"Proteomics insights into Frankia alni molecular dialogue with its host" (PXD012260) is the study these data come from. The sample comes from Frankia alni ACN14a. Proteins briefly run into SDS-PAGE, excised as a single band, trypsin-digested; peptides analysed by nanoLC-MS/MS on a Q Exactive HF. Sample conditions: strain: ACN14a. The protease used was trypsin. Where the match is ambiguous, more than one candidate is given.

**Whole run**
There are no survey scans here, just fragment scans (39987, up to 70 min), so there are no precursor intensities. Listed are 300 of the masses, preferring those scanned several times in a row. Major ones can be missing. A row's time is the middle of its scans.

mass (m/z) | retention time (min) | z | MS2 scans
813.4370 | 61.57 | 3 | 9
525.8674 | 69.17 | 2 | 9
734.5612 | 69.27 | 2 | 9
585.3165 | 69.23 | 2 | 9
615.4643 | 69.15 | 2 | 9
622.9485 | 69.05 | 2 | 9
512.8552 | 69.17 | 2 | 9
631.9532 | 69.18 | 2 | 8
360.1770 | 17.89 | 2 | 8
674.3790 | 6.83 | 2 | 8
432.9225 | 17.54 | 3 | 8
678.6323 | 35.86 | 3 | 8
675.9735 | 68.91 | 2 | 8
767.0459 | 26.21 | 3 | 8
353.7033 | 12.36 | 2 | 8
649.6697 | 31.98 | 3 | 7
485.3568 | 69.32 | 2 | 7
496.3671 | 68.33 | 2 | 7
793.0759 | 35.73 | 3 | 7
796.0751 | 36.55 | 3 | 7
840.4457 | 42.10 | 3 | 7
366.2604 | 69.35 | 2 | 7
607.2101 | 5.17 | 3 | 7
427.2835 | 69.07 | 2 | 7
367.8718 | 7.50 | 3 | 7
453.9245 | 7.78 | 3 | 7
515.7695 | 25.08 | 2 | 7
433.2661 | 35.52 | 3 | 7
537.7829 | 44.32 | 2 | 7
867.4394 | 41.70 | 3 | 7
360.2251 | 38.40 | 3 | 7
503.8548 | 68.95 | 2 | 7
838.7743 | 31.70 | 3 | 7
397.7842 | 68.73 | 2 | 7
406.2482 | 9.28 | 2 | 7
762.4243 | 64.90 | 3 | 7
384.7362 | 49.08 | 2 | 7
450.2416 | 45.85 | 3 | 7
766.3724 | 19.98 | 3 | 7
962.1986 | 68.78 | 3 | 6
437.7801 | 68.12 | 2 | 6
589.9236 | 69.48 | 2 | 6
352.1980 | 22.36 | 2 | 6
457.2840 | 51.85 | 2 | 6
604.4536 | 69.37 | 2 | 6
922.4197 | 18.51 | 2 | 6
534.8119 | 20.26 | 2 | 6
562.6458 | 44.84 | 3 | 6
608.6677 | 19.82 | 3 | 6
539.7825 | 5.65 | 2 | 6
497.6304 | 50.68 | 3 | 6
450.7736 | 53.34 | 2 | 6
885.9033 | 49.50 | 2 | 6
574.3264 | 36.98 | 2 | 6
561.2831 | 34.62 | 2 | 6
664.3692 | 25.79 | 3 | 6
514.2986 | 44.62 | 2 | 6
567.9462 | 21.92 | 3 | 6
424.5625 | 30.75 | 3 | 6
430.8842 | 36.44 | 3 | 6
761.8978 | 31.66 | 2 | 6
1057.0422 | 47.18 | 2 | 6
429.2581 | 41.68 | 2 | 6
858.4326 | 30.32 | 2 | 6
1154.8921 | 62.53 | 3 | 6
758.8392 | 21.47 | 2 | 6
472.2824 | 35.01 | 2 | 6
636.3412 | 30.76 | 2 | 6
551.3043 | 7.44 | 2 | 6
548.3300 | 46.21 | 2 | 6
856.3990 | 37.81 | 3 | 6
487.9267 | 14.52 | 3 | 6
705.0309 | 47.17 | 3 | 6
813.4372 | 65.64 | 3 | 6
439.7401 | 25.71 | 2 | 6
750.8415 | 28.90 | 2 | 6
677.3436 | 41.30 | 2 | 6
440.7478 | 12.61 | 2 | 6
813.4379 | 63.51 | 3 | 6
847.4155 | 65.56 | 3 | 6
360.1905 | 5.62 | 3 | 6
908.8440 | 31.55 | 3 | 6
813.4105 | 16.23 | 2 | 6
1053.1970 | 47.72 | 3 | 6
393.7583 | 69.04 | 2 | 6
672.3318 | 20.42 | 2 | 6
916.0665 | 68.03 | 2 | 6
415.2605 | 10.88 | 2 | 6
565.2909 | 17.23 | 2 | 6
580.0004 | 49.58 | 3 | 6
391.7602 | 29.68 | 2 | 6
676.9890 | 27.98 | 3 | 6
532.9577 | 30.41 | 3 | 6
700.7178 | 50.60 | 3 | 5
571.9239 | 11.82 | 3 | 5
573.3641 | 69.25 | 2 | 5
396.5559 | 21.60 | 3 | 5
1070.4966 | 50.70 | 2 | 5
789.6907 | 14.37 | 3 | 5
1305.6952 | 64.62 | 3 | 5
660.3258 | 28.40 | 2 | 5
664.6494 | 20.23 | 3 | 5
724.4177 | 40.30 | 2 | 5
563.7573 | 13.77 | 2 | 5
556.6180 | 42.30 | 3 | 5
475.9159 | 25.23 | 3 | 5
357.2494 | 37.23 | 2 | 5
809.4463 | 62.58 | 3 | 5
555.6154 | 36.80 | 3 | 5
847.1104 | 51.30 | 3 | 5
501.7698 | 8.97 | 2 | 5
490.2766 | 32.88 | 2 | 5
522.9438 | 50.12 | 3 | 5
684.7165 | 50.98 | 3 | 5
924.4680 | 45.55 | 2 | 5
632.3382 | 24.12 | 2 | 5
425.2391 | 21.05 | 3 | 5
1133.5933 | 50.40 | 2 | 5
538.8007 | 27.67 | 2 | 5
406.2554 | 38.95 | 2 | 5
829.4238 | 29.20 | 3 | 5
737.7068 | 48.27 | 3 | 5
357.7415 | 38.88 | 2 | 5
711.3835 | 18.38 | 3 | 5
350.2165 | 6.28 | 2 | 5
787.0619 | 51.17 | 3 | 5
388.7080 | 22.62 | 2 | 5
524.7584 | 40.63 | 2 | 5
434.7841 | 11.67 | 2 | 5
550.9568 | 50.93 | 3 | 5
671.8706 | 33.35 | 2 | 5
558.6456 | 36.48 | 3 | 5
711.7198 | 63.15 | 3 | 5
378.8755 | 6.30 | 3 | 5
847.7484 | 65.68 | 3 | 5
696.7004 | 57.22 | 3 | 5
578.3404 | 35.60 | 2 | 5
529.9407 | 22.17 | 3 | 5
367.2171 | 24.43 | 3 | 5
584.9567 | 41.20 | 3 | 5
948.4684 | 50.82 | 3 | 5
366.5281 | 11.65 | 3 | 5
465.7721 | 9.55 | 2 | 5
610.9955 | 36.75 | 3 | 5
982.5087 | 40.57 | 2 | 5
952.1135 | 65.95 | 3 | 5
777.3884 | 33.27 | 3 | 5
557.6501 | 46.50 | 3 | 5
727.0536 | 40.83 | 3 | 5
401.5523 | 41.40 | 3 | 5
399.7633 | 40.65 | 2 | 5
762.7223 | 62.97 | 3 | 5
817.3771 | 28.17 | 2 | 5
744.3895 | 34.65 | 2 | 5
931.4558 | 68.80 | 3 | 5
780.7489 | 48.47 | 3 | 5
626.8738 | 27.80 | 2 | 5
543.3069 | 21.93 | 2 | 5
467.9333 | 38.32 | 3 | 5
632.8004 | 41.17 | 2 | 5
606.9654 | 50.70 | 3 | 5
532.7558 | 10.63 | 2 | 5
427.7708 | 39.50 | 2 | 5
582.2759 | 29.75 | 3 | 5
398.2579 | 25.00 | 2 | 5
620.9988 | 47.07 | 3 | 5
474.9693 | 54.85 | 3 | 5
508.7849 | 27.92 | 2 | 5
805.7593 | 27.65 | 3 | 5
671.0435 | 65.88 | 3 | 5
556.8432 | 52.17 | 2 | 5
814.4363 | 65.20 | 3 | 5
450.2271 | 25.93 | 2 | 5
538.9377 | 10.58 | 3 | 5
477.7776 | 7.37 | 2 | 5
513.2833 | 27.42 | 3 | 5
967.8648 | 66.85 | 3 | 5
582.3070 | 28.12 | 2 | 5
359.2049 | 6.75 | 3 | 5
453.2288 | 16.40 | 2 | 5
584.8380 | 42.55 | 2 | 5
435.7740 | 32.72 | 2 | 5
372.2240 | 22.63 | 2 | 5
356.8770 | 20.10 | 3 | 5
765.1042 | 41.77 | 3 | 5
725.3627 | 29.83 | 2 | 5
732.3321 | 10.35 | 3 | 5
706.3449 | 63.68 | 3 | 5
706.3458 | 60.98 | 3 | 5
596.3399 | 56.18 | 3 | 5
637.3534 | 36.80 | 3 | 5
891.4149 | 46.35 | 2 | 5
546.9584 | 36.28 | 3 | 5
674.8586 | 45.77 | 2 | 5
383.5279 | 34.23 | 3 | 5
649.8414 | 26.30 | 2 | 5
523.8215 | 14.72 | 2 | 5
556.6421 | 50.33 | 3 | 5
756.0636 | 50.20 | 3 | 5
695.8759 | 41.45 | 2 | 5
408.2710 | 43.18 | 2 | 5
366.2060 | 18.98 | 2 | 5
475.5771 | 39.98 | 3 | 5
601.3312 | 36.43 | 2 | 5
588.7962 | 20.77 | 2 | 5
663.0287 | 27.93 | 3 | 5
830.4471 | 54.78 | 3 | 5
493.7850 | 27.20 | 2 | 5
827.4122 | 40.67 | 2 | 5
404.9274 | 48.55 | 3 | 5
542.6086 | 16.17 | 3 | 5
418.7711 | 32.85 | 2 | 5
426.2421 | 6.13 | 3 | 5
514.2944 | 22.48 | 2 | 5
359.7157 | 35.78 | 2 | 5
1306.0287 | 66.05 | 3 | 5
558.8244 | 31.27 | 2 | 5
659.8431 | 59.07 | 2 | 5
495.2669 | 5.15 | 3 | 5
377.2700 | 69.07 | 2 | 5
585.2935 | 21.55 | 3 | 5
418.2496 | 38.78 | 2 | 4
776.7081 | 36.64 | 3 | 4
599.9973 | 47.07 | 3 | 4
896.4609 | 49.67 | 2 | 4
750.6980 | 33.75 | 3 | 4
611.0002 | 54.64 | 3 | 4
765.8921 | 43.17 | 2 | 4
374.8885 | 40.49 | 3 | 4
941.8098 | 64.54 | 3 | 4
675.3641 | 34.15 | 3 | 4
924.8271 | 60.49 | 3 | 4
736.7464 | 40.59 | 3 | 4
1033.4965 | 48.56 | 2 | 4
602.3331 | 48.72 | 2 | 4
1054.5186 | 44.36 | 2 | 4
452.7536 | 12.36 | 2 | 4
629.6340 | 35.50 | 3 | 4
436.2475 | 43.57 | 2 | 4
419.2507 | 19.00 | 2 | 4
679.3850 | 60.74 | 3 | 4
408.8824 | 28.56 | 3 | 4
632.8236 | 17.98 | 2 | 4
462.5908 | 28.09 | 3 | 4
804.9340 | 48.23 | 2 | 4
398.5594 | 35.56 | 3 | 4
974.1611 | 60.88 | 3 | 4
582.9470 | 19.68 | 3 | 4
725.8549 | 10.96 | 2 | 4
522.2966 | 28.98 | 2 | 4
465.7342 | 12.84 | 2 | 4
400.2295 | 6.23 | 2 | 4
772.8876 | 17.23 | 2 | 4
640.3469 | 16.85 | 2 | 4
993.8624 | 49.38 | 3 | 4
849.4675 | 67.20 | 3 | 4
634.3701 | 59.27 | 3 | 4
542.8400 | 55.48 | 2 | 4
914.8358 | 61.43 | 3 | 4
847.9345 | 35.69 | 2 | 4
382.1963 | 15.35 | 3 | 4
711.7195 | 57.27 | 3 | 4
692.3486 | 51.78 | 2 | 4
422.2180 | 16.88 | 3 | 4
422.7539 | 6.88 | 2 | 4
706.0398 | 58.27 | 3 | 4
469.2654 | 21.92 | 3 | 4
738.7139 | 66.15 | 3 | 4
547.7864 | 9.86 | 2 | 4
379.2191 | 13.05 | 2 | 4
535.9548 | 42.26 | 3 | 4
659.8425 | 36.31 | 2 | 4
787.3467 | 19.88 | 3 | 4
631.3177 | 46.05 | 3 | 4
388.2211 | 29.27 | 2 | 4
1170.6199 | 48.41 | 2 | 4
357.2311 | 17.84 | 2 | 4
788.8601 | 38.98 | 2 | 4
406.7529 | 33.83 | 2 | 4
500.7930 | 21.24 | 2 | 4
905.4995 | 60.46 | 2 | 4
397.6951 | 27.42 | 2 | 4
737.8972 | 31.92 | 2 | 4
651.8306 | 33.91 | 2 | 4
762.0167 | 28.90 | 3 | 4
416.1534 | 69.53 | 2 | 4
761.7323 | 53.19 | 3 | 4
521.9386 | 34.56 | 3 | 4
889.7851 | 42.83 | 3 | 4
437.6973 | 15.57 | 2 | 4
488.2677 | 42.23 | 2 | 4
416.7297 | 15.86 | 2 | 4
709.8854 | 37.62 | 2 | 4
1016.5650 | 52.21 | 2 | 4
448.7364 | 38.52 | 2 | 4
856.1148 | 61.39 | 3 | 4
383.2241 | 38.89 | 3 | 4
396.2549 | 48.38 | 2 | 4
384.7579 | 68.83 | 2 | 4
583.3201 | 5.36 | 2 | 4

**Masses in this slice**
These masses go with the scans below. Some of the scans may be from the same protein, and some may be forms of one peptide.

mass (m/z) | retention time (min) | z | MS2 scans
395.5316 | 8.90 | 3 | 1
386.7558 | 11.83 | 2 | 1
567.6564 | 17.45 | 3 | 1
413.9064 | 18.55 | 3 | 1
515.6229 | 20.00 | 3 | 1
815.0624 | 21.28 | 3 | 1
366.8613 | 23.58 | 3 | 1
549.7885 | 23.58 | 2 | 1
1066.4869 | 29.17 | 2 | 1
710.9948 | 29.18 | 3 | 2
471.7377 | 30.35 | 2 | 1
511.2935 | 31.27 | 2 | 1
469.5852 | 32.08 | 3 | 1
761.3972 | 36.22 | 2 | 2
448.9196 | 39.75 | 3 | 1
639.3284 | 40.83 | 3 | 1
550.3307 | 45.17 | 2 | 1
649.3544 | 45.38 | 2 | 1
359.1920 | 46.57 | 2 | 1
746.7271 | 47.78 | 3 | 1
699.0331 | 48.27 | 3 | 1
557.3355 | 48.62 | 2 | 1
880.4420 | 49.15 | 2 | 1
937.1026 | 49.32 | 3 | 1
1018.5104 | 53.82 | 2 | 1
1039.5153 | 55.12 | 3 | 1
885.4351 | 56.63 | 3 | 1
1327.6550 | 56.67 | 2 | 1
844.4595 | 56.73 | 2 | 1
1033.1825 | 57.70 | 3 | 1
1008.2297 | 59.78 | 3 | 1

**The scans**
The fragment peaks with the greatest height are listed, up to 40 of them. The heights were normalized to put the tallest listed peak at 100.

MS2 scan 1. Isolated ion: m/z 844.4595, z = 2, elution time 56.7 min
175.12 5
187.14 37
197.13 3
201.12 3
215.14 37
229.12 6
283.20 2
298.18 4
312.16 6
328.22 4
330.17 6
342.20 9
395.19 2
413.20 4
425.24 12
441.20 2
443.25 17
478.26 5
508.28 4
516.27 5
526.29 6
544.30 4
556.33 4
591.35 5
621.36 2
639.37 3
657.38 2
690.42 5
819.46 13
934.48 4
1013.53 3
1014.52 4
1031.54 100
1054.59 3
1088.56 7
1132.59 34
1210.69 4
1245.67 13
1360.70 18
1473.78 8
Candidate peptides:
1. TLLDLTPDEVLTTTR - confident, 99%
Labelled peaks: y9 (1031.54) | b2 (215.14) | a2 (187.14) | y10 (1132.59) | y12 (1360.70) | b4 (443.25) | y11 (1245.67) | y7 (819.46) | b4-H2O (425.24) | internal LLD (342.20) | y13 (1473.78) | internal LD (229.12) | internal DLT (330.17) | internal DLT-H2O (312.16) | y1 (175.12) | y6 (690.42) | y4 (478.26) | y9 2+ (516.27) | y5 (591.35) | y8 (934.48) | y9-NH3 (1014.52) | b3 (328.22) | b5 (556.33) | internal LD-CO (201.12) | y9-H2O (1013.53) | b2-H2O (197.13) | b6-H2O (639.37) | b6 (657.38) | internal PDEV (441.20)

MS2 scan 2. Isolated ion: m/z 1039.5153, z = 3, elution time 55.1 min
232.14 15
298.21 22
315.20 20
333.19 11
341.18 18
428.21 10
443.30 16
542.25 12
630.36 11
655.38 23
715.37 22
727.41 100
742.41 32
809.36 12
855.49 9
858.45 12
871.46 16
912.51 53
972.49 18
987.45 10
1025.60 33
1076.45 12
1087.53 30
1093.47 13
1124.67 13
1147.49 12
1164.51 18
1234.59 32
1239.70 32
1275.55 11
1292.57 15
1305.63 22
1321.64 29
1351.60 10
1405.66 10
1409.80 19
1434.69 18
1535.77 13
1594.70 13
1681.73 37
Candidate peptides:
1. QAC[Carbamidomethyl]DFRDSLAQLN[Deamidated]DAGIDVLGISPDKPAK picked at isotope +1 - leaning, 75%
2. QAC[Carbamidomethyl]DFRDSLAQLNDAGIDVLGISPDKPAK picked at isotope +2 - doubtful, 15%
Labelled peaks under the best match: y9 (912.51) | y10 (1025.60) | y7 (742.41) | y12 (1239.70) | y6 (655.38) | y3 (315.20) | y14 (1409.80) | b10 (1164.51) | internal PDK (341.18) | y4 (443.30) | b11 (1292.57) | b9 (1093.47) | y11 (1124.67) | b9-NH3 (1076.45) | b10-NH3 (1147.49) | b14-H2O 2+ (809.36) | b11-NH3 (1275.55) | internal AQLN[Deamidated] (428.21) | b12 (1405.66) | y8 (855.49)

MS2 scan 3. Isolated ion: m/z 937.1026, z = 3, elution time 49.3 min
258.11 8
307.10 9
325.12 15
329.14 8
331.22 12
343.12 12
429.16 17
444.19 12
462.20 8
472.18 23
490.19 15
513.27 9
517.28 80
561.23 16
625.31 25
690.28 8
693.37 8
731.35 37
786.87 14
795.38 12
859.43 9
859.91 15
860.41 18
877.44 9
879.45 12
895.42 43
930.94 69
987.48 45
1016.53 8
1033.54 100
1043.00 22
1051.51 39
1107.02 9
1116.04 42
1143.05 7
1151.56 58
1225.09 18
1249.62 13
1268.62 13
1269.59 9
Candidate peptides:
1. EGSSFAEQLAAEQPDTDPYLEAERR - confident, 99%
Labelled peaks: y8 (1033.54) | y8 2+ (517.28) | y16 2+ (930.94) | y20 2+ (1151.56) | y17 2+ (987.48) | y15 2+ (895.42) | y19 2+ (1116.04) | y18 2+ (1051.51) | y12 2+ (731.35) | y10 2+ (625.31) | y18-NH3 2+ (1043.00) | y14 2+ M+1 (860.41) | y21 2+ (1225.09) | internal PDTD (429.16) | b6-H2O (561.23) | y14 2+ (859.91) | b5-H2O (490.19) | y13-NH3 2+ (786.87) | y10 (1249.62) | y22 2+ (1268.62) | b4-H2O (343.12) | y2 (331.22) | y13 2+ (795.38) | y19-H2O 2+ (1107.02) | b7-H2O (690.28) | internal EQ (258.11) | internal AEQ (329.14) | y20-NH3 2+ (1143.05)

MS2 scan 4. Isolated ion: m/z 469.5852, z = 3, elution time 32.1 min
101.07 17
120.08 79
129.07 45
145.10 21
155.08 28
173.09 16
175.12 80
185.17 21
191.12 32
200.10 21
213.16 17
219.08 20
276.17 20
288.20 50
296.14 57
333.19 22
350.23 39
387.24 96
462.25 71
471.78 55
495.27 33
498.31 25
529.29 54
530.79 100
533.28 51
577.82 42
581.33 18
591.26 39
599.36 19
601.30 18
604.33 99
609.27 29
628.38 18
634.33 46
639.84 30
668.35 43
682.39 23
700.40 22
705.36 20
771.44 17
Candidate peptides:
1. AGAFATDTRVELR - confident, 99%
Labelled peaks: y9 2+ (530.79) | y10 2+ (604.33) | y6 2+ (387.24) | y1 (175.12) | F immonium (120.08) | y2 (288.20) | b2 (129.07) | y12 2+ (668.35) | y8 2+ (495.27) | y11 2+ (639.84) | internal AT-H2O (155.08) | y4-H2O (498.31) | b3 (200.10) | internal AT-CO (145.10) | a2 (101.07) | internal AT (173.09)
Likely also present: LRVETTATAWTR (3+, m/z 468.92): y2 (276.17) | y3 (462.25) | y4 (533.28) | b5 (599.36) | y5 (634.33) | b6 (700.40) | b7 (771.44)

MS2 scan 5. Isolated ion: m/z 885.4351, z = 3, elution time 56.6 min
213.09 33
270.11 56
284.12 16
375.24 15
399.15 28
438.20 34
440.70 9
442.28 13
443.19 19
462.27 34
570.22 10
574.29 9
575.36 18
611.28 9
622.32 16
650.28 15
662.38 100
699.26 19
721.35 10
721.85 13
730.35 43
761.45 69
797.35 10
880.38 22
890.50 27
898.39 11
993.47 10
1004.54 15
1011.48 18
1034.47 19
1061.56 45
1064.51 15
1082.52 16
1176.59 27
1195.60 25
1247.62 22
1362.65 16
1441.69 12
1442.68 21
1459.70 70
Candidate peptides:
1. LAPGDPAPDFTLPDADGNEVSLSSLR - confident, 99%
Labelled peaks: y6 (662.38) | y14 (1459.70) | y7 (761.45) | internal PGD (270.11) | y10 (1061.56) | y14 2+ (730.35) | internal PGDPA (438.20) | y4 (462.27) | internal DP (213.09) | internal PDAD (399.15) | y11 (1176.59) | y8 (890.50) | b12 (1195.60) | y12 (1247.62) | y14-NH3 (1442.68) | y5 (575.36) | y13 (1362.65) | b11 (1082.52) | b7 (622.32) | internal DPA (284.12) | y9 (1004.54) | b11-H2O (1064.51) | y3 (375.24) | y14-NH3 2+ (721.85) | y14-H2O (1441.69) | y14-H2O 2+ (721.35) | internal PDADGN (570.22) | internal PDFTL (574.29)

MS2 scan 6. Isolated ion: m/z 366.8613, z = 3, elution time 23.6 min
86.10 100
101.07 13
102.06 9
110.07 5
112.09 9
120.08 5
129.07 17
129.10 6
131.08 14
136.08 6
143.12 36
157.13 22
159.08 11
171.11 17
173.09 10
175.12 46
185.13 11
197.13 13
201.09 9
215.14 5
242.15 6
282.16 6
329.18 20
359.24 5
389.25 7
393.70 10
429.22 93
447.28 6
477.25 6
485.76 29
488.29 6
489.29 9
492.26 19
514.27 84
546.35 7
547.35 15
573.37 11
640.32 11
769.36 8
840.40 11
Candidate peptides:
1. AGIAEYYRR - confident, 99%
Labelled peaks: L/I immonium (86.10) | y6 2+ (429.22) | y8 2+ (514.27) | y1 (175.12) | internal GI-CO (143.12) | y7 2+ (485.76) | internal IA-CO (157.13) | y4 2+ (329.18) | internal GI (171.11) | b2 (129.07) | a2 (101.07) | y4-NH3 (640.32) | internal IA (185.13) | y6-NH3 (840.40) | y5 2+ (393.70) | internal AE-CO (173.09) | R-NH3 immonium (112.09) | internal AE (201.09) | E immonium (102.06) | y5-NH3 (769.36) | Y immonium (136.08) | b3 (242.15) | y3-NH3 (477.25)

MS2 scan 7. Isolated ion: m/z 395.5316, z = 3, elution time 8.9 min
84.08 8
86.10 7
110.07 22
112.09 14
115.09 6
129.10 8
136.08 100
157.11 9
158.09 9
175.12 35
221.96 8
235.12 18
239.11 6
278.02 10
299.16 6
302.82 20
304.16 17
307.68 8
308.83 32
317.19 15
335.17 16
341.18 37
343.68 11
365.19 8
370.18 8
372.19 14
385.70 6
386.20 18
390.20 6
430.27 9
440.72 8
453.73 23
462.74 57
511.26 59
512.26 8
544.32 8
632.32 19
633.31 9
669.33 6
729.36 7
Candidate peptides:
1. YPHTPREER - confident, 99%
Labelled peaks: Y immonium (136.08) | y8 2+ (511.26) | y7 2+ (462.74) | y8 3+ (341.18) | y1 (175.12) | y7 3+ (308.83) | y7-H2O 2+ (453.73) | H immonium (110.07) | internal PH (235.12) | y2 (304.16) | y5-NH3 2+ (335.17) | R-NH3 immonium (112.09) | y5 2+ (343.68) | y1-NH3 (158.09) | y1-H2O (157.11) | y5-NH3 (669.33) | internal HT (239.11)

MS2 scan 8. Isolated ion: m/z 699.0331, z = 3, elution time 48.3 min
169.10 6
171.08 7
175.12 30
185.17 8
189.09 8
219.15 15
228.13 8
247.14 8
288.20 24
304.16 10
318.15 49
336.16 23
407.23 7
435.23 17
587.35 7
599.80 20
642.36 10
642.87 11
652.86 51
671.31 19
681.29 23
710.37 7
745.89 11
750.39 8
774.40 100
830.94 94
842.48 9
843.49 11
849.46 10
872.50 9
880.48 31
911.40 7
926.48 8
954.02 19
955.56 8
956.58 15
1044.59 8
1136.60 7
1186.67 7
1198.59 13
Candidate peptides:
1. STFVIGADGRIEVAQYNVR - confident, 99%
Labelled peaks: y14 2+ (774.40) | y15 2+ (830.94) | y11 2+ (652.86) | b3-H2O (318.15) | y16 2+ (880.48) | y1 (175.12) | b3 (336.16) | y17 2+ (954.02) | b4 (435.23) | internal FV-CO (219.15) | y13 2+ (745.89) | y7 (849.46) | internal FV (247.14) | y6 (750.39) | b2 (189.09) | a4 (407.23) | b2-H2O (171.08) | y12 2+ (710.37)

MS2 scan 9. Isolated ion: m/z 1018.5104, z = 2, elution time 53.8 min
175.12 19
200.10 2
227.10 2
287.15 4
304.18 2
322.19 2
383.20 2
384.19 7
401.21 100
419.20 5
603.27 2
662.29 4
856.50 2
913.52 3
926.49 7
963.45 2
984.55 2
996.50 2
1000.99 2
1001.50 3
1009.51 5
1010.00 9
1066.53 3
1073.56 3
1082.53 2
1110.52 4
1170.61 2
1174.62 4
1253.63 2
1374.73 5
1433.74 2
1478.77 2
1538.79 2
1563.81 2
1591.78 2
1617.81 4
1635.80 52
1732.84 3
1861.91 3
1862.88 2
Candidate peptides:
1. FRDNESLTFPLLSDPER - confident, 99%
Labelled peaks: y3 (401.21) | b14 (1635.80) | y1 (175.12) | prec-NH3 2+ (1010.00) | y8 (926.49) | y3-NH3 (384.19) | prec-H2O 2+ (1009.51) | b3 (419.20) | y12 (1374.73) | b5 (662.29) | b9 (1110.52) | y14 (1617.81) | y10 (1174.62) | b2-NH3 (287.15) | y9 (1073.56) | b16 (1861.91) | b15 (1732.84) | y3-H2O (383.20) | b2 (304.18) | b12 (1433.74) | internal PE (227.10) | a9 (1082.53) | y5 (603.27) | b8 (963.45)

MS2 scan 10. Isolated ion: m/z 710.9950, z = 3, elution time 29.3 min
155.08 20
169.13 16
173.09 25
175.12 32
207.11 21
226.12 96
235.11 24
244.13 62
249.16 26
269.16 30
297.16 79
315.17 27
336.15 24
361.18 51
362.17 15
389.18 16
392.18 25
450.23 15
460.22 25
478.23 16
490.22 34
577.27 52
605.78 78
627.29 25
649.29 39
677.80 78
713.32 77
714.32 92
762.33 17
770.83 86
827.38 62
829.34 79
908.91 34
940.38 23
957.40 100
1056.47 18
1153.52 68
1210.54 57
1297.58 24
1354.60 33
Candidate peptides:
1. AATAYLDAGSGPVQDSHEGER - confident, 99%
Labelled peaks: y8 (957.40) | b3-H2O (226.12) | y6 (714.32) | y15 2+ (770.83) | y7 (829.34) | b4-H2O (297.16) | y11 2+ (605.78) | y13 2+ (677.80) | y14 2+ (713.32) | y10 (1153.52) | b3 (244.13) | y16 2+ (827.38) | y11 (1210.54) | y10 2+ (577.27) | y3 (361.18) | y12 2+ (649.29) | y17 2+ (908.91) | y4 (490.22) | y13 (1354.60) | y1 (175.12) | b4 (315.17) | y5 (627.29) | internal YLD (392.18) | internal AT (173.09) | b5-H2O (460.22) | internal AY (235.11) | y12 (1297.58) | internal TAY (336.15) | y8-NH3 (940.38) | internal AY-CO (207.11) | internal GP (155.08) | y9 (1056.47) | y15-NH3 2+ (762.33) | b5 (478.23) | a5 (450.23)

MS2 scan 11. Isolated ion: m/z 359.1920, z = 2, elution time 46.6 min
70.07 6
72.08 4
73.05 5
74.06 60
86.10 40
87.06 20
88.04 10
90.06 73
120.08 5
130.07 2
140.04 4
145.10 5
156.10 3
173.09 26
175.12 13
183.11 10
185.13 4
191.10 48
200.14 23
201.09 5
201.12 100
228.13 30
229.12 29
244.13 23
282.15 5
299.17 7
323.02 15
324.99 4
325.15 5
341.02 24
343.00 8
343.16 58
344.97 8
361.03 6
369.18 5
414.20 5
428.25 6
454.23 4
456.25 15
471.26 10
Candidate peptides:
1. DLNLATA - confident, 99%
Labelled peaks: a2 (201.12) | y1 (90.06) | T immonium (74.06) | b3 (343.16) | y2 (191.10) | L/I immonium (86.10) | internal LN (228.13) | b2 (229.12) | y2-H2O (173.09) | internal LN-CO (200.14) | y3-H2O (244.13) | N immonium (87.06) | b4 (456.25) | a1 (88.04) | y5-H2O (471.26) | internal NLA (299.17) | a4 (428.25) | b3-H2O (325.15) | internal LA (185.13)

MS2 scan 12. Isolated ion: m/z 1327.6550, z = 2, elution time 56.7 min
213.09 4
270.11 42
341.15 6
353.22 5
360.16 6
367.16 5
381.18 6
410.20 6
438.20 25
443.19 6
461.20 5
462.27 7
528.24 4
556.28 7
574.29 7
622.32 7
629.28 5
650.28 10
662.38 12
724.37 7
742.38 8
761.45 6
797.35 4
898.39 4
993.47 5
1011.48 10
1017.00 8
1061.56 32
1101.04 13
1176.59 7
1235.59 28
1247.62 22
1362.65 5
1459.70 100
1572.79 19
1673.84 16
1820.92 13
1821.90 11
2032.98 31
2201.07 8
Same neutral mass as scan 5, in a different charge state and at about the same time. Recurring here: that scan's y4, y6, y7, y10, y11, y12, y13 and y14.
Candidate peptides:
1. LAPGDPAPDFTLPDADGNEVSLSSLR - confident, 99%
Labelled peaks: y14 (1459.70) | internal PGD (270.11) | y10 (1061.56) | y19 (2032.98) | y24 2+ (1235.59) | internal PGDPA (438.20) | y12 (1247.62) | y15 (1572.79) | y16 (1673.84) | y21 2+ (1101.04) | y17 (1820.92) | y6 (662.38) | y19 2+ (1017.00) | y21 (2201.07) | y4 (462.27) | b7 (622.32) | y11 (1176.59) | internal PDFTL (574.29) | internal PDF (360.16) | y7 (761.45) | internal APGD (341.15) | internal DPAP (381.18) | internal PDFT (461.20) | y13 (1362.65) | internal PGDP (367.16) | internal DP (213.09)

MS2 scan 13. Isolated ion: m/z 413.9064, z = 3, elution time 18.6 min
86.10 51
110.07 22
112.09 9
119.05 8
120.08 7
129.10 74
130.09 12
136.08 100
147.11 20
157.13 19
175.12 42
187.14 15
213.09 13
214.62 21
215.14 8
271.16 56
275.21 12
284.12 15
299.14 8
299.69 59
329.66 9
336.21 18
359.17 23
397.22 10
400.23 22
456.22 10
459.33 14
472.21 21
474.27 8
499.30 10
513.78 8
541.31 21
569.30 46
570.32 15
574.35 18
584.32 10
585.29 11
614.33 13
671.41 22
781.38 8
Candidate peptides:
1. SDRPLPDALKK - confident, 99%
Labelled peaks: y1-H2O (129.10) | L/I immonium (86.10) | b5 (569.30) | b3 (359.17) | y6 (671.41) | a5 (541.31) | y1 (147.11) | y6 2+ (336.21) | y5 (574.35) | internal PDA (284.12) | y4 (459.33) | y2 (275.21) | y1-NH3 (130.09) | b4 (456.22) | R-NH3 immonium (112.09) | b7 (781.38)

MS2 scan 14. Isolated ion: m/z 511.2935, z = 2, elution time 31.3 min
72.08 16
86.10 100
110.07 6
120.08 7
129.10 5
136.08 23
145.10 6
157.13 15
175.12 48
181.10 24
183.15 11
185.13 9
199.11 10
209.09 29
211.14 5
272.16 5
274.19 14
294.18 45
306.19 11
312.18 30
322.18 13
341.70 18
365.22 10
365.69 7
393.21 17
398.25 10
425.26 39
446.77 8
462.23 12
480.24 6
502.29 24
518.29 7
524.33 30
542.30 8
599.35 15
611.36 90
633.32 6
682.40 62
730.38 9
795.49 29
Candidate peptides:
1. EPLASVLHR - confident, 99%
Labelled peaks: L/I immonium (86.10) | y5 (611.36) | y6 (682.40) | y1 (175.12) | y3 (425.26) | y2 (312.18) | y4 (524.33) | y7 (795.49) | b2-H2O (209.09) | prec-H2O 2+ (502.29) | y6 2+ (341.70) | b4-H2O (393.21) | V immonium (72.08) | internal LA-CO (157.13) | b3-H2O (322.18) | y5 2+ (306.19) | internal PL-CO (183.15) | y7 2+ (398.25) | a2 (199.11) | internal LA (185.13) | y8 2+ (446.77) | H immonium (110.07) | b5-H2O (480.24) | internal PL (211.14)

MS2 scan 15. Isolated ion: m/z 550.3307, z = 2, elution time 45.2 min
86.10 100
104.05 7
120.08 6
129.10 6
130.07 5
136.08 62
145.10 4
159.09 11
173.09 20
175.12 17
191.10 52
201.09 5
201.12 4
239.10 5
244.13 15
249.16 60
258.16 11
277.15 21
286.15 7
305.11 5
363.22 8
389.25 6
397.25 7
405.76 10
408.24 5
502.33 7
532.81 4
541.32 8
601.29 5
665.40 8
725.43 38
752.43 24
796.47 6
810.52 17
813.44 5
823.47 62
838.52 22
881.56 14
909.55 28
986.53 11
Compared with scan 11, this peptide measures about 382.28 Da heavier. Shared peaks include that scan's y2. Moved by the same mass: that scan's b3 to 725.43 (b6 here), b4 to 838.52 (b7 here).
Candidate peptides:
1. LLRDLNLATA - fairly confident, 90%
Labelled peaks: L/I immonium (86.10) | y2 (191.10) | b6 (725.43) | b8 (909.55) | b7 (838.52) | y2-H2O (173.09) | a7 (810.52) | y3-H2O (244.13) | a8 (881.56) | prec-H2O 2+ (541.32) | b6 2+ (363.22)
Likely also present: LYASYLITR (2+, m/z 550.31): y1 (175.12) | b2 (277.15) | y3 (389.25) | y4 (502.33) | y5 (665.40) | y6 (752.43) | y7 (823.47) | y8 (986.53)

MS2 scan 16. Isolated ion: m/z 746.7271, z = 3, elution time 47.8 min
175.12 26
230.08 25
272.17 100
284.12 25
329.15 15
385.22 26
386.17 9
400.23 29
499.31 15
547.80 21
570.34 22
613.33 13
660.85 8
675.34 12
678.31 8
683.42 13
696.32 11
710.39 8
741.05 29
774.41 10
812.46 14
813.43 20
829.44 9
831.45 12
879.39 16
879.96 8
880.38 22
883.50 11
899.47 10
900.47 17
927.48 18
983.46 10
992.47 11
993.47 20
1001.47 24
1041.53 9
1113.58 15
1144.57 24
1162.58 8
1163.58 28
Candidate peptides:
1. RLDLDRPVEPEVIEEC[Carbamidomethyl]LR - fairly confident, 90%
Labelled peaks: prec-NH3 3+ (741.05) | y1 (175.12) | b3 (385.22) | y9 (1144.57) | b9 2+ (547.80) | y13 2+ (813.43) | y15 2+ (927.48) | y7-H2O (900.47) | b5 (613.33) | b14 2+ (831.45) | y17 2+ (1041.53) | b12 2+ (710.39) | b11 2+ (660.85)
Likely also present: HPAPPSADLDPADAAELAVPGAR (3+, m/z 746.71): y4 (400.23) | y6 (570.34) | y7 (683.42) | y8 (812.46) | y9 (883.50) | b10 (1001.47)

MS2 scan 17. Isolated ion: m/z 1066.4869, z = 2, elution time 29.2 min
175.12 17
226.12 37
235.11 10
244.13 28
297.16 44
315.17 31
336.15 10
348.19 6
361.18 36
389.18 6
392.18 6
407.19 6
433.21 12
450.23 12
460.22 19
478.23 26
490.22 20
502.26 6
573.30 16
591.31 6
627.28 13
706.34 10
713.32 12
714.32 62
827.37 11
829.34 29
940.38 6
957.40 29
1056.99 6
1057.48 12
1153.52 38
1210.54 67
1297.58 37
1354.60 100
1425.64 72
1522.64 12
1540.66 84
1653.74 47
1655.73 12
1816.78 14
Candidate peptides:
1. AATAYLDAGSGPVQDSHEGER picked at isotope +1 - confident, 99%
Labelled peaks: y13 (1354.60) | y15 (1540.66) | y14 (1425.64) | y11 (1210.54) | y6 (714.32) | y16 (1653.74) | b4-H2O (297.16) | y10 (1153.52) | y12 (1297.58) | b3-H2O (226.12) | y3 (361.18) | b4 (315.17) | y7 (829.34) | y8 (957.40) | b3 (244.13) | b5 (478.23) | y4 (490.22) | b5-H2O (460.22) | y1 (175.12) | b6-H2O (573.30) | y5 (627.28) | y14 2+ (713.32) | y15-H2O (1522.64) | prec-NH3 2+ (1057.48) | a5 (450.23) | y16 2+ (827.37) | b7 (706.34) | internal AY (235.11) | internal TAY (336.15) | internal YLD (392.18) | prec-H2O 2+ (1056.99) | b6 (591.31) | internal AYL (348.19) | internal ATAY (407.19) | y8-NH3 (940.38)

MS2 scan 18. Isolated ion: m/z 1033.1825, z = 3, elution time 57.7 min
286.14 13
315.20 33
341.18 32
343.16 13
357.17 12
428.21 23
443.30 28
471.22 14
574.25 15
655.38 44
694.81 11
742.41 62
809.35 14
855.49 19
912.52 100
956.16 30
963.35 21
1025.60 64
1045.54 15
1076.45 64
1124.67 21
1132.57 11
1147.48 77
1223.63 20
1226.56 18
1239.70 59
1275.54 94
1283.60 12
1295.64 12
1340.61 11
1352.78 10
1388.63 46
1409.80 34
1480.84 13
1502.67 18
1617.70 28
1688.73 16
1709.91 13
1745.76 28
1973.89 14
Candidate peptides:
1. [Gln->pyro-Glu]-QAC[Carbamidomethyl]DFRDSLAQLNDAGIDVLGISPDKPAK - confident, 99%
Labelled peaks: y9 (912.52) | b11 (1275.54) | b10 (1147.48) | b9 (1076.45) | y10 (1025.60) | y7 (742.41) | y12 (1239.70) | b12 (1388.63) | y6 (655.38) | y14 (1409.80) | y3 (315.20) | internal PDK (341.18) | y4 (443.30) | b14 (1617.70) | b16 (1745.76) | internal SPDK (428.21) | y11 (1124.67) | b8 (963.35) | y8 (855.49) | b13 (1502.67) | b15 (1688.73) | b10 2+ (574.25) | b14 2+ (809.35) | internal QLND (471.22) | internal LND (343.16) | y15 (1480.84) | internal GID (286.14) | y17 (1709.91) | b12 2+ (694.81) | y13 (1352.78)

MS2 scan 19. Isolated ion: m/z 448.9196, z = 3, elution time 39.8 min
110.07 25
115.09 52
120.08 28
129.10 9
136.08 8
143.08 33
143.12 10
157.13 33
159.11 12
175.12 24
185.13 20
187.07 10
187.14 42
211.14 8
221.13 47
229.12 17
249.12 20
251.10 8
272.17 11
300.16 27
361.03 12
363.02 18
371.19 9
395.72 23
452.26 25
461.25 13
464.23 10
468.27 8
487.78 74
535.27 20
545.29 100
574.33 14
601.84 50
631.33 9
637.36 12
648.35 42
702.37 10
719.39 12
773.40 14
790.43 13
Candidate peptides:
1. AALDALAAYGRPR - confident, 99%
Labelled peaks: y10 2+ (545.29) | y9 2+ (487.78) | a2 (115.09) | y11 2+ (601.84) | b2 (143.08) | internal AL-CO (157.13) | internal ALD (300.16) | y8 2+ (452.26) | y1 (175.12) | y7 2+ (395.72) | internal AL (185.13) | internal LD (229.12) | y7-NH3 (773.40) | y7 (790.43) | y12 2+ (637.36) | y6 (719.39) | y2 (272.17) | y6-NH3 (702.37) | internal DA (187.07) | b4 (371.19) | y5-NH3 (631.33) | Y immonium (136.08) | y4-NH3 (468.27)

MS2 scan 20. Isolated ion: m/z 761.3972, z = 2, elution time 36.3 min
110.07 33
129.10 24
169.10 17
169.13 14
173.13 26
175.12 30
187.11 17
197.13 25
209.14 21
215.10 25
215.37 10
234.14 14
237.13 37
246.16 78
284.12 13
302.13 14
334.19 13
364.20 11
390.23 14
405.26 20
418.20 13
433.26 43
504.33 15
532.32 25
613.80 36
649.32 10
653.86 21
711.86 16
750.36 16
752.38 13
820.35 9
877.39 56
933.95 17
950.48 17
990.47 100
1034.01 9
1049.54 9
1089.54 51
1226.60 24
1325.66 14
Candidate peptides:
1. VPVHVIGC[Carbamidomethyl]LEGDAR - confident, 99%
Labelled peaks: y9 (990.47) | y2 (246.16) | y8 (877.39) | y10 (1089.54) | b4 (433.26) | internal VH (237.13) | y11 2+ (613.80) | H immonium (110.07) | y1 (175.12) | b2 (197.13) | b5 (532.32) | y11 (1226.60) | internal VH-CO (209.14) | a4 (405.26) | y13 2+ (711.86) | a5 (504.33) | y12 (1325.66) | a2 (169.13) | internal PVH (334.19) | y4 (418.20)
Likely also present: VDSIDDSGDTVKVTVTGSDGVSK (3+, m/z 761.04): b2 (215.10) | y2 (234.14) | b3 (302.13) | y4 (390.23) | y7 (649.32) | y8 (750.36) | y10 (950.48) | y11 (1049.54)

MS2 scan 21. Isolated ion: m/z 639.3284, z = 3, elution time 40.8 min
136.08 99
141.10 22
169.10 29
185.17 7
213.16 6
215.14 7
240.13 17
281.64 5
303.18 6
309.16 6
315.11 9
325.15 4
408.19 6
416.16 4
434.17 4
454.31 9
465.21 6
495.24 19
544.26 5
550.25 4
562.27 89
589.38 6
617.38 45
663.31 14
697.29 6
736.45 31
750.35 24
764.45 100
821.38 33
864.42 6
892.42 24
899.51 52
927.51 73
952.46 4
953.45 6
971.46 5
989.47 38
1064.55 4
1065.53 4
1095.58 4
Candidate peptides:
1. RVVVYFYPAASTPGC[Carbamidomethyl]TK - confident, 99%
Labelled peaks: b6 (764.45) | Y immonium (136.08) | y5 (562.27) | b7 (927.51) | a7 (899.51) | b5 (617.38) | y10 (989.47) | y8 (821.38) | a6 (736.45) | internal PA (169.10) | y9 (892.42) | y7 (750.35) | internal PA-CO (141.10) | y10 2+ (495.24) | internal PAA (240.13) | y6 (663.31) | internal PGC[Carbamidomethyl] (315.11) | b4 (454.31) | y4 (465.21) | a5 (589.38) | y3 (408.19) | y5-H2O (544.26) | y5 2+ (281.64) | y10-H2O (971.46) | internal TPGC[Carbamidomethyl] (416.16)

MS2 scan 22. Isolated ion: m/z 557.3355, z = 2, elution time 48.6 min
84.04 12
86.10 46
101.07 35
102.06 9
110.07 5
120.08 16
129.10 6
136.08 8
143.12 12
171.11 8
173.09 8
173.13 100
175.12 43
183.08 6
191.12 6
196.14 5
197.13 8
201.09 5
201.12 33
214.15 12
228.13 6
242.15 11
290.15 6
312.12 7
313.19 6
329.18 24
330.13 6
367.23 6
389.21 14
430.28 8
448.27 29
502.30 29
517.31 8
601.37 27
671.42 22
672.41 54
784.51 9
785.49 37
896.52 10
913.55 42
Candidate peptides:
1. TVQLAVLVDR - confident, 99%
Labelled peaks: a2 (173.13) | y6 (672.41) | L/I immonium (86.10) | y1 (175.12) | y8 (913.55) | y7 (785.49) | Q immonium (101.07) | b2 (201.12) | y8-H2O 2+ (448.27) | y4 (502.30) | y5 (601.37) | b3 (329.18) | y3 (389.21) | Q-NH3 immonium (84.04) | internal AV-CO (143.12) | internal QL-CO (214.15) | internal QL (242.15) | y8-NH3 (896.52) | internal AV (171.11) | internal QLA (313.19) | internal VQ (228.13) | y2 (290.15)

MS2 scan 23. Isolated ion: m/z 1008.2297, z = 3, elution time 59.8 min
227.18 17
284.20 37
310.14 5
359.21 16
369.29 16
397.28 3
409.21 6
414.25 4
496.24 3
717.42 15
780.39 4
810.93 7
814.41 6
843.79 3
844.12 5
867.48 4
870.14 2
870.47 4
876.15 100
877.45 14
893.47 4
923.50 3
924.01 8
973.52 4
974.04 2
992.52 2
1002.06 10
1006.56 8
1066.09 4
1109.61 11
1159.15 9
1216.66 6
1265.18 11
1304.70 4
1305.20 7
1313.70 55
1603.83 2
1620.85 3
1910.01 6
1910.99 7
Candidate peptides:
1. LLGIPPDVSQGVLLPVAYTVGTDFRPAAR - confident, 99%
Labelled peaks: y25 2+ (1313.70) | b3 (284.20) | b2 (227.18) | y6 2+ (359.21) | a4 (369.29) | y6 (717.42) | y21 2+ (1109.61) | y24 2+ (1265.18) | y19 2+ (1002.06) | y22 2+ (1159.15) | y17 2+ (924.01) | y25-H2O 2+ M+1 (1305.20) | y15 2+ (810.93) | y23 2+ (1216.66) | internal PPDV (409.21) | internal PPD (310.14) | y16 2+ (867.48) | y4 (414.25) | y25-H2O 2+ (1304.70) | y20 2+ (1066.09) | b4 (397.28) | y15 (1620.85) | internal PPDVS (496.24) | y15-NH3 (1603.83)

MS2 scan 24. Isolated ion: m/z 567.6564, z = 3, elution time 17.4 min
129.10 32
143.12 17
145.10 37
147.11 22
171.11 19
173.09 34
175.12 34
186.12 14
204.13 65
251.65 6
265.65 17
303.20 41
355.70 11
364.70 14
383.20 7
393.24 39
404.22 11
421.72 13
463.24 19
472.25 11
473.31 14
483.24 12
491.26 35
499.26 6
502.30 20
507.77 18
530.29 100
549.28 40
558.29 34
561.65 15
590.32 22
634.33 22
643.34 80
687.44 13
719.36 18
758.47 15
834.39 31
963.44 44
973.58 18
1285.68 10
Candidate peptides:
1. RVHHPTNTATIGIVGK - confident, 99%
Labelled peaks: b4 (530.29) | b12 2+ (643.34) | y2 (204.13) | y3 (303.20) | b10-H2O 2+ (549.28) | b3 (393.24) | internal TA-CO (145.10) | internal TA (173.09) | b10 2+ (558.29) | y1-H2O (129.10) | y1 (147.11) | b12-H2O 2+ (634.33) | a4 (502.30) | b8-H2O 2+ (463.24) | internal IG (171.11) | b9 2+ (507.77) | internal IG-CO (143.12) | b4 2+ (265.65) | prec-H2O 3+ (561.65) | y8 (758.47) | y5 (473.31) | y2-H2O (186.12) | b6 2+ (364.70) | y7 (687.44) | b7 2+ (421.72) | b8 2+ (472.25) | b6-H2O 2+ (355.70) | b12 (1285.68)

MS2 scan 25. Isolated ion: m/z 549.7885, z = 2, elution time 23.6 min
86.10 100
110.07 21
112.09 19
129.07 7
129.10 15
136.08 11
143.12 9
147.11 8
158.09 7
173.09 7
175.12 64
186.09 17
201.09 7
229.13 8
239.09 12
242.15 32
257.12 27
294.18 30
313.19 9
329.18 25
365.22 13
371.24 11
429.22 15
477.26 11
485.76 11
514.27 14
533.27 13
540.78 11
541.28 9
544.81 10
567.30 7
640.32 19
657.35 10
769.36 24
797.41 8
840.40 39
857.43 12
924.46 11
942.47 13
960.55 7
The same neutral mass as scan 6, at another charge and at about the same time. Shared peaks include scan 6's b2, b3, y1, y4 2+, y6 2+, y7 2+ and y8 2+.
Candidate peptides:
1. AGIAEYYRR - confident, 99%
Labelled peaks: L/I immonium (86.10) | y1 (175.12) | y6-NH3 (840.40) | b3 (242.15) | y4 2+ (329.18) | y5-NH3 (769.36) | y4-NH3 (640.32) | R-NH3 immonium (112.09) | y6 2+ (429.22) | y8 2+ (514.27) | y6 (857.43) | y7 2+ (485.76) | prec-H2O 2+ (540.78) | b8 (924.46) | y3-NH3 (477.26) | Y immonium (136.08) | y4 (657.35) | b4 (313.19) | prec-NH3 2+ (541.28) | internal AE-CO (173.09) | internal AE (201.09) | y1-NH3 (158.09) | b2 (129.07)

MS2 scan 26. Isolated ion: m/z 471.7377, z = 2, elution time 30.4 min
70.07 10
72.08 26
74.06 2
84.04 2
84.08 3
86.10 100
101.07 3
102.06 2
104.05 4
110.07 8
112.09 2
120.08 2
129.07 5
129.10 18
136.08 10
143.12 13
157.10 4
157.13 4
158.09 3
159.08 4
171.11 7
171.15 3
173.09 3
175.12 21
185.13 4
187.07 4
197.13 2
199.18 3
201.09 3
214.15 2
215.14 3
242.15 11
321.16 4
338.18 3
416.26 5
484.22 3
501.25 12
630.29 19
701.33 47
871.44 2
Relative to scan 6, this peptide measures about 156.10 Da lighter. Shared peaks include that scan's b2, b3 and y1.
Candidate peptides:
1. AGIAEYYR - confident, 99%
Labelled peaks: L/I immonium (86.10) | y5 (701.33) | y1 (175.12) | y4 (630.29) | internal GI-CO (143.12) | y3 (501.25) | b3 (242.15) | Y immonium (136.08) | internal GI (171.11) | b2 (129.07) | y2-NH3 (321.16) | internal IA-CO (157.13) | internal IA (185.13) | a2 (101.07) | internal AE (201.09) | y1-NH3 (158.09) | y2 (338.18) | internal AE-CO (173.09) | y3-NH3 (484.22) | y7 (871.44) | R-NH3 immonium (112.09) | E-H2O immonium (84.04) | a3 (214.15) | E immonium (102.06)

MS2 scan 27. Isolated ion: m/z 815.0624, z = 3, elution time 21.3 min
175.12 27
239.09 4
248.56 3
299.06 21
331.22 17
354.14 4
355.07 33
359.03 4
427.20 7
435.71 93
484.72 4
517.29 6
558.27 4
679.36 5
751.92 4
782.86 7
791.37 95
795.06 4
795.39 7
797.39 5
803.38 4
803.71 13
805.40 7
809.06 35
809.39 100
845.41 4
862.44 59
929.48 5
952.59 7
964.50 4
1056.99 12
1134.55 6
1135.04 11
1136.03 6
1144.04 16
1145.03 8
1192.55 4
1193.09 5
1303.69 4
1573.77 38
Candidate peptides:
1. RAATAYLDAGSGPVQDSHEGERR - fairly confident, 90%
Labelled peaks: prec-NH3 3+ (809.39) | y15 2+ (791.37) | y7 2+ (435.71) | b8 (862.44) | b16 (1573.77) | prec-H2O 3+ (809.06) | y1 (175.12) | y2 (331.22) | y22 2+ (1144.04) | b21 2+ (1056.99) | b22 2+ (1135.04) | y15-NH3 2+ (782.86) | y7-NH3 2+ (427.20) | b12 (1134.55) | y4 (517.29) | b8-NH3 (845.41) | y8-NH3 2+ (484.72) | internal SHE (354.14)

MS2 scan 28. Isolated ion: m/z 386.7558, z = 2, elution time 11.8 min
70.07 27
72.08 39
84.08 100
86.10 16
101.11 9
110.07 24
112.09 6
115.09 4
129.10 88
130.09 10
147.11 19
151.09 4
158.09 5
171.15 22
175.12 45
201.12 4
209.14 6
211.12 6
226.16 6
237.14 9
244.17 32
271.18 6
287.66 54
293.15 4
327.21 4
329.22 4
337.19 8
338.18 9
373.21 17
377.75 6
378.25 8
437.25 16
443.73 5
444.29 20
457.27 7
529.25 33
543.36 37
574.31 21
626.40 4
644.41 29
Candidate peptides:
1. KTVGVIR - confident, 99%
Labelled peaks: K-NH3 immonium (84.08) | y1 (175.12) | V immonium (72.08) | y5 (543.36) | y6 (644.41) | y4 (444.29) | L/I immonium (86.10) | a1 (101.11) | y2-NH3 (271.18) | R-NH3 immonium (112.09) | prec-H2O 2+ (377.75) | y1-NH3 (158.09) | b3 (329.22) | y6-H2O (626.40)

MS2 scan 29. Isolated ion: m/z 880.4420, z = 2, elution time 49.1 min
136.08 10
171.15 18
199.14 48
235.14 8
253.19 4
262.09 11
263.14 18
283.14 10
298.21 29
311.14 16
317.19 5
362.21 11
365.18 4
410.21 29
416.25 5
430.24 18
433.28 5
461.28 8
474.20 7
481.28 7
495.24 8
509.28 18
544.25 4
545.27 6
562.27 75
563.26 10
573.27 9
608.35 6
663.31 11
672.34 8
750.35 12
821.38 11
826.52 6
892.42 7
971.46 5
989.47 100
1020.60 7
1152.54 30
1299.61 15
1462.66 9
Against scan 21, the neutral mass is about 156.09 Da lighter. The peaks in common include scan 21's y5, y6, y7, y8, y9, y10 and y10 2+. Shifted by that mass: scan 21's b4 to 298.21 (b3 here), b5 to 461.28 (b4 here), b6 to 608.35 (b5 here).
Candidate peptides:
1. VVVYFYPAASTPGC[Carbamidomethyl]TK - confident, 99%
Labelled peaks: y10 (989.47) | y5 (562.27) | b2 (199.14) | y11 (1152.54) | internal VYF (410.21) | b3 (298.21) | internal VVYF (509.28) | internal VY (263.14) | a2 (171.15) | internal YF (311.14) | y12 (1299.61) | y7 (750.35) | y8 (821.38) | internal C[Carbamidomethyl]T (262.09) | y6 (663.31) | internal VVY (362.21) | internal YF-CO (283.14) | Y immonium (136.08) | internal VYFY (573.27) | y13 (1462.66) | y10 2+ (495.24) | internal VY-CO (235.14) | b4 (461.28) | internal YFY (474.20) | y9 (892.42) | b5 (608.35) | y10-H2O (971.46) | a4 (433.28) | y5-H2O (544.25)

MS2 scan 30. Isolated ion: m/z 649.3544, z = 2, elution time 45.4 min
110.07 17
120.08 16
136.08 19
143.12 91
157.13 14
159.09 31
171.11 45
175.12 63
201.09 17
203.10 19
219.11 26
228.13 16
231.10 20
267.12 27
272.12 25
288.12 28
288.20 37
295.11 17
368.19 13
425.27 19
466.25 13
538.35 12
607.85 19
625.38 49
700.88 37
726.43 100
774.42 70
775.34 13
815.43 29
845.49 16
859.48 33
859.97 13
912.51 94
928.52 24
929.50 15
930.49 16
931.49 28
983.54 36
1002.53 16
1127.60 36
Candidate peptides:
1. GLGSAWTSLHLR - confident, 99%
Labelled peaks: y6 (726.43) | y7 (912.51) | a2 (143.12) | y1 (175.12) | y5 (625.38) | b2 (171.11) | y2 (288.20) | y8 (983.54) | y10 (1127.60) | W immonium (159.09) | y3 (425.27) | H immonium (110.07) | b3 (228.13) | b5-H2O (368.19) | y4 (538.35)

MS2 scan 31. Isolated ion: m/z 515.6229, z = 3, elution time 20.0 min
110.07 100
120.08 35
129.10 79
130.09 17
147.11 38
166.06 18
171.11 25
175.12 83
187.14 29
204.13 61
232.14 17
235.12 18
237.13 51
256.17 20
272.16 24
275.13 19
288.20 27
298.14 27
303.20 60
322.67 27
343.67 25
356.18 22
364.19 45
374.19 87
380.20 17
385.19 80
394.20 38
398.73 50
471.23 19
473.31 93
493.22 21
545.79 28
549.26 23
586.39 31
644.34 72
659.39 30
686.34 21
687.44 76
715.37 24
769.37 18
Relative to scan 24, this peptide measures about 156.10 Da lighter. Recurring here: that scan's y1, y2, y3, y5 and y7. Moved by the same mass, divided by the ion's charge: that scan's b3 to 237.13 (b2 here), b4 to 374.19 (b3 here), b7 2+ to 343.67 (b6 2+ here), b8 2+ to 394.20 (b7 2+ here).
Candidate peptides:
1. VHHPTNTATIGIVGK - confident, 99%
Labelled peaks: H immonium (110.07) | y5 (473.31) | b3 (374.19) | b7-H2O 2+ (385.19) | y1-H2O (129.10) | y7 (687.44) | y2 (204.13) | y3 (303.20) | b2 (237.13) | b7 2+ (394.20) | y1 (147.11) | y6 (586.39) | internal IG (171.11) | b6 2+ (343.67) | internal TIG (272.16) | b3-H2O (356.18) | b6 (686.34) | b9-H2O 2+ (471.23) | internal HH (275.13) | internal HP (235.12) | b7-H2O (769.37) | y1-NH3 (130.09)

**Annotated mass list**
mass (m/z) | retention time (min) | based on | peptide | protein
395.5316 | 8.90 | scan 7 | YPHTPREER | DUF5709 domain-containing protein (Q0RQP0)
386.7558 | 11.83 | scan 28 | KTVGVIR | thioredoxin-dependent peroxiredoxin (Q0RQJ5)
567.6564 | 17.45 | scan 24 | RVHHPTNTATIGIVGK | pyrG
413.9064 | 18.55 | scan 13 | SDRPLPDALKK | pyrG
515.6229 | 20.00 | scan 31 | VHHPTNTATIGIVGK | pyrG
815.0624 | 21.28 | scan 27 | RAATAYLDAGSGPVQDSHEGERR | Oxidoreductase (Q0RBG2)
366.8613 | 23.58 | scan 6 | AGIAEYYRR | Oxidoreductase (Q0RBG2)
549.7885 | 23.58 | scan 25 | AGIAEYYRR | Oxidoreductase (Q0RBG2)
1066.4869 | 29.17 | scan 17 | AATAYLDAGSGPVQDSHEGER picked at isotope +1 | Oxidoreductase (Q0RBG2)
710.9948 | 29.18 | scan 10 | AATAYLDAGSGPVQDSHEGER | Oxidoreductase (Q0RBG2)
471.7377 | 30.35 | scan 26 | AGIAEYYR | Oxidoreductase (Q0RBG2)
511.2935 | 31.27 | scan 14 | EPLASVLHR | Oxidoreductase (Q0RBG2)
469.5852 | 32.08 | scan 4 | AGAFATDTRVELR | pyrG
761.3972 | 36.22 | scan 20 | VPVHVIGC[Carbamidomethyl]LEGDAR | Oxidoreductase (Q0RBG2)
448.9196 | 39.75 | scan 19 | AALDALAAYGRPR | pyrR
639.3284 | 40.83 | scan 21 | RVVVYFYPAASTPGC[Carbamidomethyl]TK | thioredoxin-dependent peroxiredoxin (Q0RQJ5)
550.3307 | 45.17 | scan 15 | LLRDLNLATA | thioredoxin-dependent peroxiredoxin (Q0RQJ5)
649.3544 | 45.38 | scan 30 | GLGSAWTSLHLR | Oxidoreductase (Q0RBG2)
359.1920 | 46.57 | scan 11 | DLNLATA | thioredoxin-dependent peroxiredoxin (Q0RQJ5)
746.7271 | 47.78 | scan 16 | RLDLDRPVEPEVIEEC[Carbamidomethyl]LR | Oxidoreductase (Q0RBG2)
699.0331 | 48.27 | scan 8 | STFVIGADGRIEVAQYNVR | thioredoxin-dependent peroxiredoxin (Q0RQJ5)
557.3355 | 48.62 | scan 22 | TVQLAVLVDR | pyrR
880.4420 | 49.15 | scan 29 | VVVYFYPAASTPGC[Carbamidomethyl]TK | thioredoxin-dependent peroxiredoxin (Q0RQJ5)
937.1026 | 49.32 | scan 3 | EGSSFAEQLAAEQPDTDPYLEAERR | DUF5709 domain-containing protein (Q0RQP0)
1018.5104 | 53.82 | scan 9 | FRDNESLTFPLLSDPER | thioredoxin-dependent peroxiredoxin (Q0RQJ5)
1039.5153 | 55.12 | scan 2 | QAC[Carbamidomethyl]DFRDSLAQLN[Deamidated]DAGIDVLGISPDKPAK picked at isotope +1 (uncertain) | thioredoxin-dependent peroxiredoxin (Q0RQJ5)
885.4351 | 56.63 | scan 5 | LAPGDPAPDFTLPDADGNEVSLSSLR | thioredoxin-dependent peroxiredoxin (Q0RQJ5)
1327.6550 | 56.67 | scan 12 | LAPGDPAPDFTLPDADGNEVSLSSLR | thioredoxin-dependent peroxiredoxin (Q0RQJ5)
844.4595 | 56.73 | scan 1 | TLLDLTPDEVLTTTR | Oxidoreductase (Q0RBG2)
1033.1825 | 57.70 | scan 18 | [Gln->pyro-Glu]-QAC[Carbamidomethyl]DFRDSLAQLNDAGIDVLGISPDKPAK | thioredoxin-dependent peroxiredoxin (Q0RQJ5)
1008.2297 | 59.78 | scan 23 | LLGIPPDVSQGVLLPVAYTVGTDFRPAAR | Oxidoreductase (Q0RBG2)

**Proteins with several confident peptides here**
- Scans 1, 6, 10, 14, 16, 17, 20, 23, 25, 26, 27 and 30: 10 peptides of Oxidoreductase (FRAAL6601, Q0RBG2). These scans cover residues 2-16, 21-38, 64-94, 114-127, 156-167 and 175-212 of its 215 residues.
- Scans 2, 5, 8, 9, 11, 12, 15, 18, 21, 28 and 29: 9 peptides of thioredoxin-dependent peroxiredoxin (FRAAL1523, Q0RQJ5). These scans cover residues 10-35, 38-83, 87-103, 121-146 and 154-163 of its 163 residues.
- Scans 3 and 7: 2 peptides of DUF5709 domain-containing protein (FRAAL1477, Q0RQP0). These scans cover residues 55-88 of its 137 residues.
- Scans 4, 13, 24 and 31: 4 peptides of CTP synthase (pyrG, Q0RFC7). These scans cover residues 217-227, 287-302 and 319-331 of its 624 residues.
- Scans 19 and 22: 2 peptides of PyrR bifunctional protein (pyrR, Q0RF76). These scans cover residues 29-51 of its 111 residues.